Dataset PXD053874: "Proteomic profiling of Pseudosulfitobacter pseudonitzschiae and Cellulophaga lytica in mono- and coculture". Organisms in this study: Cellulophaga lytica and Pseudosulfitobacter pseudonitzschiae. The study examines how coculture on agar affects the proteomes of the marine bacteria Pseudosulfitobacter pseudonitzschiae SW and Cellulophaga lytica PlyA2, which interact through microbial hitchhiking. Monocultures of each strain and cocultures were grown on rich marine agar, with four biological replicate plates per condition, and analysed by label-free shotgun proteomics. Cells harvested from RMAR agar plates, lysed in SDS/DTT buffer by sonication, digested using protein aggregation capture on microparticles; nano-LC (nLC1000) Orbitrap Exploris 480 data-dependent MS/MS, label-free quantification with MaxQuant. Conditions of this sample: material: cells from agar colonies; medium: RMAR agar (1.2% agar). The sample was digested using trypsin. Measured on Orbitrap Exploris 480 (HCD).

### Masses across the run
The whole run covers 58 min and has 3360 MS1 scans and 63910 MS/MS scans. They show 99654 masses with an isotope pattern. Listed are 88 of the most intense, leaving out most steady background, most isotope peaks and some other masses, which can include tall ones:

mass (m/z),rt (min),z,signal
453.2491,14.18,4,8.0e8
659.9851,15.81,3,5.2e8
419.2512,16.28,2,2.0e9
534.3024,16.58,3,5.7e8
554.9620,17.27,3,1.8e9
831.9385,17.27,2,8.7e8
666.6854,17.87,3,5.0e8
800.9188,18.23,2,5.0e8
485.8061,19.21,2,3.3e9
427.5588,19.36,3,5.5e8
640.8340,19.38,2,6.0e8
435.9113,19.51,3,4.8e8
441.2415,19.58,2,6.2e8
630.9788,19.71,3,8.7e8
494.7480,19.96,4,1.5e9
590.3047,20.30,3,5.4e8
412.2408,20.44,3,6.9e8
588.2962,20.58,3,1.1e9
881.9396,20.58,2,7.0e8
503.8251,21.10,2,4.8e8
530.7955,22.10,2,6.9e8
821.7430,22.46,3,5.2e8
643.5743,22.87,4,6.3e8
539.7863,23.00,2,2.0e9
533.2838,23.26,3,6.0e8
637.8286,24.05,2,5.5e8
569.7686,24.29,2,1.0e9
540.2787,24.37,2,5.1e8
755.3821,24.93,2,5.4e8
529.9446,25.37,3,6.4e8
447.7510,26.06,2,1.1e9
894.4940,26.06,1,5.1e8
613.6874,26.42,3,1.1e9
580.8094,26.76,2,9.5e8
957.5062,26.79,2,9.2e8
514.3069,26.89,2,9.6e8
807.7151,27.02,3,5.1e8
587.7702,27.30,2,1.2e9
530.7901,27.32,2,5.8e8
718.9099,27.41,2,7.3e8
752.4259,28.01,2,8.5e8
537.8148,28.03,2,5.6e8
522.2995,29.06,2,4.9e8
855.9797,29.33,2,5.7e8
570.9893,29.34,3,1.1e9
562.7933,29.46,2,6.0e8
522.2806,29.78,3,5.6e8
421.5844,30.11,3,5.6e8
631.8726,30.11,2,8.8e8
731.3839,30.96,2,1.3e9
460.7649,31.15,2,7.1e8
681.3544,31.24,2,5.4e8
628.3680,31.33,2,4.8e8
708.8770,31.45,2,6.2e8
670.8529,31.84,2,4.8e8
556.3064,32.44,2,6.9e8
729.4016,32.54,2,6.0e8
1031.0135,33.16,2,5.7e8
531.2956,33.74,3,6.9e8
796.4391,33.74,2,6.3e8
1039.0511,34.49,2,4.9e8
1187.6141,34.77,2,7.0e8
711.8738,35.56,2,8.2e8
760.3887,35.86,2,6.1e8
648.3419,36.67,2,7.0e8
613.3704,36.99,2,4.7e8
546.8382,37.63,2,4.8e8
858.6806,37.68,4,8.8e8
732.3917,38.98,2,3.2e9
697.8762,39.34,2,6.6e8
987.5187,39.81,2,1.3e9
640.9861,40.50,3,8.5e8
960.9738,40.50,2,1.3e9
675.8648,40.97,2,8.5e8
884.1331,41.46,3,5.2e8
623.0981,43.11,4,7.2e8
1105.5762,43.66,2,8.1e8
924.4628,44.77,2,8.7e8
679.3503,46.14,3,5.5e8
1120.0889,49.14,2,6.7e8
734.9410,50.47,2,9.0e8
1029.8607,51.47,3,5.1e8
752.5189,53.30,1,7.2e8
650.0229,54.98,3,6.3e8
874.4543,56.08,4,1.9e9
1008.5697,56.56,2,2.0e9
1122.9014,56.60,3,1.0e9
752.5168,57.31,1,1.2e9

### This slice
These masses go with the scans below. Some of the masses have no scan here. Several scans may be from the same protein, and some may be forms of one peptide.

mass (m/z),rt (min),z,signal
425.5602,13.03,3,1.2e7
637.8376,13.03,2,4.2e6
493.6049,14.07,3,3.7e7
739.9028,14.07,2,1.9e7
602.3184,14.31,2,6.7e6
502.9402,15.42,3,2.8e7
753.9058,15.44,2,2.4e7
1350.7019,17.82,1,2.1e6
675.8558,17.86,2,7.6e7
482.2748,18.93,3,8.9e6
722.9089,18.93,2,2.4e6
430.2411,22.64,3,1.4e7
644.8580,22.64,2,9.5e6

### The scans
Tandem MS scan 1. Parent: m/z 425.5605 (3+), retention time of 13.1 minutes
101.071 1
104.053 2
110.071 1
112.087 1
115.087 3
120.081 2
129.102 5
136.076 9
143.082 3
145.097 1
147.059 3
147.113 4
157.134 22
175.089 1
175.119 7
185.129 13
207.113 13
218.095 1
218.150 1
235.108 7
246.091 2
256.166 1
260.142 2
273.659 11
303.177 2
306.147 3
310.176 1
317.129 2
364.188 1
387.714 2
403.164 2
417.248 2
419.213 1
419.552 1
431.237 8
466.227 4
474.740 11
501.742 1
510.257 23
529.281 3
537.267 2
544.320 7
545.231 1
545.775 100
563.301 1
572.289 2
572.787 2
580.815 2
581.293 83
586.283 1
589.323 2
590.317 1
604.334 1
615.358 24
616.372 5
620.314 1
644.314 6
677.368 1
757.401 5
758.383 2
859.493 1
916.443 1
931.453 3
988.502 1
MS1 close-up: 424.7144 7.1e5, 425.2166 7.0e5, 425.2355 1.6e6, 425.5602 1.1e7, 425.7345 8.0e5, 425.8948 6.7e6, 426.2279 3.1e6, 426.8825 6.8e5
Rank 1: LAAAC[+71.0371]LDSQRR
Confidence: 0.90
Assignments:
y1+	175.119
y4++	273.659
y6++	387.714
y7++	474.740
y8++	510.257
y9++	545.775
y9+++	364.188
y10++	581.293
b2+	185.129
b3+	256.166
y4-NH3+	529.281
y5-NH3+	644.314
y6-NH3+	757.401
y7-NH3++	466.227
y8-NH3++	501.742
y9-NH3++	537.267
y10-H2O++	572.289
a2+	157.134
p-H2O+++	419.552
int(AA-CO)	115.087
int(AA)	143.082
int(AC[+71.0371]-CO)	218.095
int(AC[+71.0371])	246.091
int(AAC[+71.0371])	317.129
int(C[+71.0371]LD)	403.164
Q immonium	101.071
R-NH3 immonium	112.087
y10-H2O++ isotope	572.787
Probable second peptide in the scan: AYAIQAGR, charge 2, m/z 425.23; its peaks: b2+ 235.108, y3+ 303.177, b3+ 306.147, y4+ 431.237, y5+ 544.320, y6+ 615.358

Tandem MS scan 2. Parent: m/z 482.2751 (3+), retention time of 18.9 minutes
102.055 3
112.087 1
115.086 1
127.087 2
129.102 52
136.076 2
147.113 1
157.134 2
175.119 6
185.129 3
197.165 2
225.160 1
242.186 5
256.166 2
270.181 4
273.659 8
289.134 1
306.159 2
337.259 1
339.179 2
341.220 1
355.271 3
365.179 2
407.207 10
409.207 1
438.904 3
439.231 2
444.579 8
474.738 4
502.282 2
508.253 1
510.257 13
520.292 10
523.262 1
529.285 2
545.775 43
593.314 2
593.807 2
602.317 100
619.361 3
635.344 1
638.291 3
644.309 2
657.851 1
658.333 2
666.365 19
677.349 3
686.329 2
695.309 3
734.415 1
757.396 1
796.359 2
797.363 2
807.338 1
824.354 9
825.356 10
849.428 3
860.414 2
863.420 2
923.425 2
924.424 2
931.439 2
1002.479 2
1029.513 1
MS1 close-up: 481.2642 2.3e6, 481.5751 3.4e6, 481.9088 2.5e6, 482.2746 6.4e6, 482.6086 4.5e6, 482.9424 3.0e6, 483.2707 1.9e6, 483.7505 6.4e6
Against scan 1, the neutral mass is about 170.14 Da heavier. The peaks in common include that scan's y1+ and y4++. Moved by the same mass, divided by the ion's charge: that scan's b2+ to 355.271 (b3+ here), y10++ to 666.365 (y12++ here).
Rank 1: IKLAAACLDSQRR
Confidence: 0.90
Assignments:
y1+	175.119
y4++	273.659
y8++	474.738
y9++	510.257
y10++	545.775
y11++	602.317
y12++	666.365
y12+++	444.579
b2+	242.186
b3+	355.271
y4-NH3+	529.285
y5-NH3+	644.309
y6-NH3+	757.396
y8-NH3+	931.439
y9-NH3+	1002.479
y11-H2O++	593.314
y11-NH3++	593.807
y12-NH3++	657.851
b2-NH3+	225.160
b3-H2O+	337.259
int(LA-CO)	157.134
int(LA)	185.129
int(LAA)	256.166
R-NH3 immonium	112.087

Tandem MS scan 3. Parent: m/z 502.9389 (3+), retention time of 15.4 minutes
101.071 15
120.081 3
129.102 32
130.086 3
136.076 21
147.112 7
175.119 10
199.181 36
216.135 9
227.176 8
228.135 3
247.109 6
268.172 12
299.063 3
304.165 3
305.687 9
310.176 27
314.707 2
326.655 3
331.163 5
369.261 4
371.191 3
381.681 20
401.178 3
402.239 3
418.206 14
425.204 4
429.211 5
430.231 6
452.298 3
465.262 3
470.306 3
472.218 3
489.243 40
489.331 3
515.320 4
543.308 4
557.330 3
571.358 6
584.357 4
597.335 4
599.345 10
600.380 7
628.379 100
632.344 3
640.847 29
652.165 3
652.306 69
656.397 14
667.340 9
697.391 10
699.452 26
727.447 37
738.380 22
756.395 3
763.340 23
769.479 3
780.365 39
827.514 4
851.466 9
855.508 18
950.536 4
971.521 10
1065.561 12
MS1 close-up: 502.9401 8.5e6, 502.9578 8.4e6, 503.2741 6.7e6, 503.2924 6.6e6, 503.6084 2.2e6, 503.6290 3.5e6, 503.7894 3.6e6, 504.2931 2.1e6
Rank 1: RIVTTGVQYANER
Confidence: 0.99
Assignments:
y1+	175.119
y2+	304.165
y3+	418.206
y4+	489.243
y5+	652.306
y5++	326.655
y6+	780.365
b3+	369.261
b4+	470.306
b5+	571.358
b6+	628.379
b7+	727.447
b8+	855.508
y3-NH3+	401.178
y4-NH3+	472.218
y6-NH3+	763.340
y6-H2O++	381.681
y12-NH3++	667.340
b4-H2O+	452.298
b6-H2O++	305.687
a6+	600.380
a7+	699.452
a8+	827.514
int(VQ)	228.135
Q immonium	101.071
Y immonium	136.076
Probable second peptide in the scan: LISKDVIANKDYK, charge 3, m/z 502.96; its peaks: y1+ 147.112, b2+ 227.176, y2+ 310.176, y3+ 425.204, b5+ 557.330, b6+ 656.397, y6+ 738.380, b7+ 769.479, y7+ 851.466, y8+ 950.536, y9+ 1065.561

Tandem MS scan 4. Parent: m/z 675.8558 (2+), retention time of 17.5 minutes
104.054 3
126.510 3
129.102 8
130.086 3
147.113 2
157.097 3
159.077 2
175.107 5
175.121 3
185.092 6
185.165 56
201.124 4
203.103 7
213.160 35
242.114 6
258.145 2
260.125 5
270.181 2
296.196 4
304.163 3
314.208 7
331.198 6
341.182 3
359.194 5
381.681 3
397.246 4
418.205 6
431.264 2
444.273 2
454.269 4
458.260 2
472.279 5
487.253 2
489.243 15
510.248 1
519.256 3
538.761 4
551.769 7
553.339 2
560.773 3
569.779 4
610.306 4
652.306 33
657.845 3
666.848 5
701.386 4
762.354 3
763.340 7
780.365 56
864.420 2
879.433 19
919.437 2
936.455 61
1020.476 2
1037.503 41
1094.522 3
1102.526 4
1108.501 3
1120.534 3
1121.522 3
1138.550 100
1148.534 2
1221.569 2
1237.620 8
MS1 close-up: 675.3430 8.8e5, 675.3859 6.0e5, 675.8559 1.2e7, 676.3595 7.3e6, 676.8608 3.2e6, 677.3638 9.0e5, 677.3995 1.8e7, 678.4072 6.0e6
Compared with scan 3, this peptide measures about 156.10 Da lighter. Recurring here: scan 3's y1+, y2+, y3+, y4+, y5+ and y6+. Shifted by that mass: that scan's b3+ to 213.160 (b2+ here), b4+ to 314.208 (b3+ here), b6+ to 472.279 (b5+ here).
Rank 1: IVTTGVQYANER
Confidence: 0.99
Assignments:
y1+	175.121
y2+	304.163
y3+	418.205
y4+	489.243
y5+	652.306
y6+	780.365
y7+	879.433
y8+	936.455
y9+	1037.503
y9++	519.256
y10+	1138.550
y10++	569.779
y11+	1237.620
b2+	213.160
b3+	314.208
b5+	472.279
y6-H2O+	762.354
y6-NH3+	763.340
y6-H2O++	381.681
y8-NH3+	919.437
y9-NH3+	1020.476
y9-H2O++	510.248
y10-H2O+	1120.534
y10-NH3+	1121.522
y10-H2O++	560.773
y11-H2O++	610.306
b3-H2O+	296.196
b4-H2O+	397.246
b5-H2O+	454.269
b6-H2O+	553.339
a2+	185.165
p-H2O++	666.848
int(GV-CO)	129.102
int(GV)	157.097
int(TG)	159.077
int(TT-CO)	175.107
int(TT-H2O)	185.092
int(VT)	201.124
int(TT)	203.103
int(TTG-H2O)	242.114
int(TGV)	258.145
int(TTG)	260.125
int(VTTG)	359.194

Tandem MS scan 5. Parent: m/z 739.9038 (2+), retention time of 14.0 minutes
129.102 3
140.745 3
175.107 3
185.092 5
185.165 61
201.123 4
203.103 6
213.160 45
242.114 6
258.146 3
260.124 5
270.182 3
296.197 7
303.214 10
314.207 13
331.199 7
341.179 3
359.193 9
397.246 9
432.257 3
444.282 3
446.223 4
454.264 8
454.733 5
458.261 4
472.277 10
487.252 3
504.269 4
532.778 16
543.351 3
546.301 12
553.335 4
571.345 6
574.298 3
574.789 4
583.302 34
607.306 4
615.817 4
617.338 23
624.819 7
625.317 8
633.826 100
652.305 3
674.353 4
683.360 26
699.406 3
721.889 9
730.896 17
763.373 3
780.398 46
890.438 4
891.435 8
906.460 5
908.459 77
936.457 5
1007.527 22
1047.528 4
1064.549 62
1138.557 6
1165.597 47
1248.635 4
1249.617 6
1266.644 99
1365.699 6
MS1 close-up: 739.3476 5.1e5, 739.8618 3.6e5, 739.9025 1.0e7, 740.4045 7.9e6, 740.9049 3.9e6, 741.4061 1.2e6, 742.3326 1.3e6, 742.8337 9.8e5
Against scan 4, the neutral mass is about 128.10 Da heavier. Recurring here: scan 4's b2+, b3+ and b5+. Moved by the same mass: scan 4's y1+ to 303.214 (y2+ here), y2+ to 432.257 (y3+ here), y3+ to 546.301 (y4+ here), y4+ to 617.338 (y5+ here), y5+ to 780.398 (y6+ here).
Rank 1: IVTTGVQYANERK
Confidence: 0.99
Assignments:
y2+	303.214
y3+	432.257
y4+	546.301
y5+	617.338
y6+	780.398
y7+	908.459
y7++	454.733
y8+	1007.527
y8++	504.269
y9+	1064.549
y9++	532.778
y10+	1165.597
y10++	583.302
y11+	1266.644
y11++	633.826
y12++	683.360
b2+	213.160
b3+	314.207
b5+	472.277
b6+	571.345
b7+	699.406
y1-H2O+	129.102
y6-NH3+	763.373
y7-NH3+	891.435
y7-NH3++	446.223
y10-H2O++	574.298
y10-NH3++	574.789
y11-H2O+	1248.635
y11-NH3+	1249.617
y11-H2O++	624.819
y11-NH3++	625.317
y12-H2O++	674.353
b3-H2O+	296.197
b4-H2O+	397.246
b5-H2O+	454.264
b6-H2O+	553.335
a2+	185.165
a5+	444.282
a6+	543.351
p-H2O++	730.896
int(TT-CO)	175.107
int(TT-H2O)	185.092
int(VT)	201.123
int(TT)	203.103
int(TTG-H2O)	242.114
int(TGV)	258.146
int(TTG)	260.124
int(VTTG)	359.193

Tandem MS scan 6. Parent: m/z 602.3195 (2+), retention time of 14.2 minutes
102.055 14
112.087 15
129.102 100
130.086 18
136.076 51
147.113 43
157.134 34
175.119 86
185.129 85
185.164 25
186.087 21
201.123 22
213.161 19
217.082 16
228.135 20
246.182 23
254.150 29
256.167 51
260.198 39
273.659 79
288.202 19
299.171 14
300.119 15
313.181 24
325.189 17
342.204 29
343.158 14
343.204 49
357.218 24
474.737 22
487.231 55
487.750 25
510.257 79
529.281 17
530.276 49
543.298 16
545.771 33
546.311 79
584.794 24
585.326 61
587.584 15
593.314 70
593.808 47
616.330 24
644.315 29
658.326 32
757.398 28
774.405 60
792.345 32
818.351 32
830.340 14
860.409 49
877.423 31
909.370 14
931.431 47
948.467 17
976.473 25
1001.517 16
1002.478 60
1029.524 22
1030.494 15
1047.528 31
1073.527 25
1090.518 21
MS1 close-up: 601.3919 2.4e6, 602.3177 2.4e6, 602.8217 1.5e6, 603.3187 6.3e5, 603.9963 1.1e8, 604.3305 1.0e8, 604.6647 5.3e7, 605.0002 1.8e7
Relative to scan 1, this peptide measures about 71.04 Da lighter. Shared peaks include scan 1's b2+, b3+ and y1+. Moved by the same mass, divided by the ion's charge: scan 1's y8++ to 474.737, y9++ to 510.257, y10++ to 545.771.
Rank 1: LAAACLDSQRR
Confidence: 0.90
Assignments:
y1+	175.119
y4+	546.311
y7+	877.423
y8+	948.467
y8++	474.737
y9++	510.257
y10++	545.771
b2+	185.129
b3+	256.167
b6+	543.298
b7+	658.326
b10+	1029.524
y4-NH3+	529.281
y5-NH3+	644.315
y6-NH3+	757.398
y7-NH3+	860.409
y8-NH3+	931.431
y9-NH3+	1002.478
y10-NH3+	1073.527
a2+	157.134
a10+	1001.517
p-H2O++	593.314
p-NH3++	593.808
R-NH3 immonium	112.087

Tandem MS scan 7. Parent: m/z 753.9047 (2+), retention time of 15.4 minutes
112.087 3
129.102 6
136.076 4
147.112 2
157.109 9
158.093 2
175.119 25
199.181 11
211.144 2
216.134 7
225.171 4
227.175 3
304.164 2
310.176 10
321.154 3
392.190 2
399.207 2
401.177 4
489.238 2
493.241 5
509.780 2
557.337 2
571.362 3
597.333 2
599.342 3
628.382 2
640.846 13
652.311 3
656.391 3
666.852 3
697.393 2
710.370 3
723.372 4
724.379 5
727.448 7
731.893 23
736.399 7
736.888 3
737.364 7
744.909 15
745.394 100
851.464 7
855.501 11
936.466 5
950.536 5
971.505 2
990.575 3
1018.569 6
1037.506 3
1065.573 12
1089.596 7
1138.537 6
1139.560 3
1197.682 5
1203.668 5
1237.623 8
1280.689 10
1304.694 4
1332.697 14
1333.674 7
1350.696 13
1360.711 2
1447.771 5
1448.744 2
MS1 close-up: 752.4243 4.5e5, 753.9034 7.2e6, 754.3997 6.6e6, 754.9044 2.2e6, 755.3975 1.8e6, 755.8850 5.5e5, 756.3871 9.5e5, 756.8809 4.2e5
Same neutral mass as scan 3, in a different charge state and at about the same time. Recurring here: that scan's b5+, b6+, b7+, b8+, y1+, y2+, y4+ and y5+.
Rank 1: RIVTTGVQYANER
Confidence: 0.99
Assignments:
y1+	175.119
y2+	304.164
y4+	489.238
y5+	652.311
y8+	936.466
y9+	1037.506
y10+	1138.537
y11+	1237.623
y12+	1350.696
b5+	571.362
b6+	628.382
b7+	727.448
b8+	855.501
b9+	1018.569
b9++	509.780
b10+	1089.596
b11+	1203.668
b12+	1332.697
b12++	666.852
y1-H2O+	157.109
y1-NH3+	158.093
y3-NH3+	401.177
y12-NH3+	1333.674
a9+	990.575
a12+	1304.694
p-H2O++	744.909
p-NH3++	745.394
R-NH3 immonium	112.087
Y immonium	136.076

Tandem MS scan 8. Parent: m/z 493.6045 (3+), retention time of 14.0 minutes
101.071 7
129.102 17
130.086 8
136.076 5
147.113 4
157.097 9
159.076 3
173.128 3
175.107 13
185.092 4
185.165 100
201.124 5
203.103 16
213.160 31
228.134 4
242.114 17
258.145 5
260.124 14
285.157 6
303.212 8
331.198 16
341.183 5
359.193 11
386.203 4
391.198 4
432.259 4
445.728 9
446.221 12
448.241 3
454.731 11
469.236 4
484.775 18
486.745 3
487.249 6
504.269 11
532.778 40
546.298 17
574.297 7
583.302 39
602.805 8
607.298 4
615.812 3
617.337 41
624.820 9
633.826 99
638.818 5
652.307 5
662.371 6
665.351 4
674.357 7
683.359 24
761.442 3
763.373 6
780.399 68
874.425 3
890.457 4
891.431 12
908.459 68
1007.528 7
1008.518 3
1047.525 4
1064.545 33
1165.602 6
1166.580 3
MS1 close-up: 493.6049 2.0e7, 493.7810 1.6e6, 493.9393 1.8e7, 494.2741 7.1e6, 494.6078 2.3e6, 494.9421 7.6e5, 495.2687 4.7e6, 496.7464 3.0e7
Same neutral mass as scan 5, at another charge and at about the same time. Recurring here: that scan's y8+, y8++, y9+, y9++, y10+, y10++, y11++ and y12++.
Rank 1: IVTTGVQYANERK
Confidence: 0.99
Assignments:
y1+	147.113
y2+	303.212
y3+	432.259
y4+	546.298
y5+	617.337
y6+	780.399
y7+	908.459
y7++	454.731
y8+	1007.528
y8++	504.269
y9+	1064.545
y9++	532.778
y10+	1165.602
y10++	583.302
y11++	633.826
y12++	683.359
b2+	213.160
y1-H2O+	129.102
y1-NH3+	130.086
y6-NH3+	763.373
y7-NH3+	891.431
y7-H2O++	445.728
y7-NH3++	446.221
y9-NH3+	1047.525
y10-H2O++	574.297
y11-H2O++	624.820
y12-H2O++	674.357
a2+	185.165
int(GV)	157.097
int(TG)	159.076
int(VT-CO)	173.128
int(TT-CO)	175.107
int(TT-H2O)	185.092
int(VT)	201.124
int(TT)	203.103
int(VQ)	228.134
int(TTG-H2O)	242.114
int(TGV)	258.145
int(TTG)	260.124
int(GVQ)	285.157
int(VTTG)	359.193
int(TGVQ)	386.203
int(VQY)	391.198
Q immonium	101.071
Y immonium	136.076

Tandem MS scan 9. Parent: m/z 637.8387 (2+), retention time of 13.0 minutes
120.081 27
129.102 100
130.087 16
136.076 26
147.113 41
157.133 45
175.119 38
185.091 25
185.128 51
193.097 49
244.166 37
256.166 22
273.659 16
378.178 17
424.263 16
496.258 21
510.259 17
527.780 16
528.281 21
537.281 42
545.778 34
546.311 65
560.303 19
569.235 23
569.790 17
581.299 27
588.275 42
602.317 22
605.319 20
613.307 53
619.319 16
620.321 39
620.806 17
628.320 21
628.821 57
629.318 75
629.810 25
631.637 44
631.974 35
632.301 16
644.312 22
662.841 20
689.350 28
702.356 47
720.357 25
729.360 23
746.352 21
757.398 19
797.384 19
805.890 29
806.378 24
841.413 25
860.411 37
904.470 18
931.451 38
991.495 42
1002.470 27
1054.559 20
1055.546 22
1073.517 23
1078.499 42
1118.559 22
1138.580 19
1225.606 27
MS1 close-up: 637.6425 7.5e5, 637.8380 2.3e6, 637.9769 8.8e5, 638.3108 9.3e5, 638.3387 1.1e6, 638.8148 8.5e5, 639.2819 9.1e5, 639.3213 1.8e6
Same neutral mass as scan 1, at another charge and at about the same time. The peaks in common include that scan's b2+, b3+, y1+, y8++, y9++ and y10++.
Rank 1: LAAAC[+71.0371]LDSQRR
Confidence: 0.90
Assignments:
y1+	175.119
y4+	546.311
y8++	510.259
y9++	545.778
y10++	581.299
b2+	185.128
b3+	256.166
b7+	729.360
y5-NH3+	644.312
y6-NH3+	757.398
y7-NH3+	931.451
y8-NH3+	1002.470
y9-NH3+	1073.517
a2+	157.133
p-NH3++	629.318
Probable second peptide in the scan: QTAGNDVSFSSKEGATSPK, charge 3, m/z 637.64; its peaks: y1+ 147.113, y2+ 244.166, y6+ 560.303, y7+ 689.350, y9+ 904.470, y11+ 1138.580, y12+ 1225.606

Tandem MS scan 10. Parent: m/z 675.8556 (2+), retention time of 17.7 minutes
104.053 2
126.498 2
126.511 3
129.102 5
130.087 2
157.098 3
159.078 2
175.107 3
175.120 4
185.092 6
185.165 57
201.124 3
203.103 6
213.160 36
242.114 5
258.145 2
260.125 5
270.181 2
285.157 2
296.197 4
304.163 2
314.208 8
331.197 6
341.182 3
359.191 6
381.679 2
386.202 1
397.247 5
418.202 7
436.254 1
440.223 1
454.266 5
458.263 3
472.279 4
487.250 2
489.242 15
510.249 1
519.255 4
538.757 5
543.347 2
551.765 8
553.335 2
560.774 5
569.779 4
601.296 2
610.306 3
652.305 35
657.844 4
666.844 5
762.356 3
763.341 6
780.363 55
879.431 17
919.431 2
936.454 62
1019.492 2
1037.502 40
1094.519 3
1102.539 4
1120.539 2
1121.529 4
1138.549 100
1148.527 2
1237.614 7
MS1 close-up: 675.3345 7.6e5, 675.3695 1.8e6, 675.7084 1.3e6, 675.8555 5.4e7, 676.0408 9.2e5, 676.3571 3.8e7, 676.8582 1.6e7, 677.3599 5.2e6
Same precursor as scan 4 and at about the same time. Recurring here: scan 4's y6+, y7+, y8+, y9+, y9++, y10+, y10++ and y11+.
Rank 1: IVTTGVQYANER
Confidence: 0.99
Assignments:
y1+	175.120
y2+	304.163
y3+	418.202
y4+	489.242
y5+	652.305
y6+	780.363
y7+	879.431
y7++	440.223
y8+	936.454
y9+	1037.502
y9++	519.255
y10+	1138.549
y10++	569.779
y11+	1237.614
b2+	213.160
b3+	314.208
b5+	472.279
y6-H2O+	762.356
y6-NH3+	763.341
y6-H2O++	381.679
y8-NH3+	919.431
y9-H2O+	1019.492
y9-H2O++	510.249
y10-H2O+	1120.539
y10-NH3+	1121.529
y10-H2O++	560.774
y11-H2O++	610.306
b3-H2O+	296.197
b4-H2O+	397.247
b5-H2O+	454.266
b6-H2O+	553.335
a2+	185.165
p-H2O++	666.844
int(GV-CO)	129.102
int(GV)	157.098
int(TG)	159.078
int(TT-CO)	175.107
int(TT-H2O)	185.092
int(VT)	201.124
int(TT)	203.103
int(TTG-H2O)	242.114
int(TGV)	258.145
int(TTG)	260.125
int(GVQ)	285.157
int(VTTG)	359.191
int(TGVQ)	386.202

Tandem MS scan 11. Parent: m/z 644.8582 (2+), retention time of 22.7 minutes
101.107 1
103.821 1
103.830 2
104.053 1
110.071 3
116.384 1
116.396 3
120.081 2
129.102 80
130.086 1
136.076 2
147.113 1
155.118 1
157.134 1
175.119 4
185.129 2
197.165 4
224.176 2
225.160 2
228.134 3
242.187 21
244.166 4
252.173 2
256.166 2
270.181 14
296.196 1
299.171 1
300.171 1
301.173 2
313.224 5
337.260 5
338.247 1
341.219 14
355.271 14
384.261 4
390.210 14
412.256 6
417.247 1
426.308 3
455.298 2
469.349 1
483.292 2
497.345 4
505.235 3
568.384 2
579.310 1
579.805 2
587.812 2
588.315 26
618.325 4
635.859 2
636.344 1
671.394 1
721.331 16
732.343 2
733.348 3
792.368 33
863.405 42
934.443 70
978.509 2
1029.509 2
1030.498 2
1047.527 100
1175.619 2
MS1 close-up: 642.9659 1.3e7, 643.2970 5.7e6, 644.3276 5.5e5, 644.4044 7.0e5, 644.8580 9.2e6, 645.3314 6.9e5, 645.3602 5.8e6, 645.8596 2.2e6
Against scan 2, the neutral mass is about 156.10 Da lighter. The peaks in common include scan 2's b2+, b3+ and y1+. Shifted by that mass, divided by the ion's charge: that scan's y12++ to 588.315 (y11++ here).
Rank 1: IKLAAACLDSQR
Confidence: 0.90
Assignments:
y1+	175.119
y3+	390.210
y4+	505.235
y5+	618.325
y6+	721.331
y7+	792.368
y8+	863.405
y9+	934.443
y10+	1047.527
y11+	1175.619
y11++	588.315
b2+	242.187
b3+	355.271
b4+	426.308
b5+	497.345
b6+	568.384
b7+	671.394
y10-H2O+	1029.509
y10-NH3+	1030.498
y11-H2O++	579.310
y11-NH3++	579.805
b2-H2O+	224.176
b2-NH3+	225.160
b3-H2O+	337.260
b3-NH3+	338.247
a5+	469.349
p-NH3++	636.344
int(LA-CO)	157.134
int(LA)	185.129
int(LAA)	256.166
int(KLA)	313.224
int(KLAA)	384.261
K immonium	101.107

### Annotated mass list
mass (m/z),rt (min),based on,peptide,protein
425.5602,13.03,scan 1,LAAAC[+71.0371]LDSQRR,Butyryl-CoA dehydrogenase (F0RIL6)
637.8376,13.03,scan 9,LAAAC[+71.0371]LDSQRR,Butyryl-CoA dehydrogenase (F0RIL6)
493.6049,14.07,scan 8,IVTTGVQYANERK,Butyryl-CoA dehydrogenase (F0RIL6)
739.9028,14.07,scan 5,IVTTGVQYANERK,Butyryl-CoA dehydrogenase (F0RIL6)
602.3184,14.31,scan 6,LAAACLDSQRR,Butyryl-CoA dehydrogenase (F0RIL6)
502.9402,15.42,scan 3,RIVTTGVQYANER,Butyryl-CoA dehydrogenase (F0RIL6)
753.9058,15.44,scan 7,RIVTTGVQYANER,Butyryl-CoA dehydrogenase (F0RIL6)
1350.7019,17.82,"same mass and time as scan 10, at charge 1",IVTTGVQYANER,Butyryl-CoA dehydrogenase (F0RIL6)
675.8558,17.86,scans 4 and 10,IVTTGVQYANER,Butyryl-CoA dehydrogenase (F0RIL6)
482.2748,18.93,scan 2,IKLAAACLDSQRR,Butyryl-CoA dehydrogenase (F0RIL6)
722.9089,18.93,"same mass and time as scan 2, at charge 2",IKLAAACLDSQRR,Butyryl-CoA dehydrogenase (F0RIL6)
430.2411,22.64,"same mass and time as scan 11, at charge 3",IKLAAACLDSQR,Butyryl-CoA dehydrogenase (F0RIL6)
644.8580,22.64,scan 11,IKLAAACLDSQR,Butyryl-CoA dehydrogenase (F0RIL6)

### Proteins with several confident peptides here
- Scans 1, 2, 3, 4, 5, 6, 7, 8, 9, 10 and 11: 6 peptides of Butyryl-CoA dehydrogenase (Celly_2543, F0RIL6). These scans cover residues 272-297 of its 602 residues.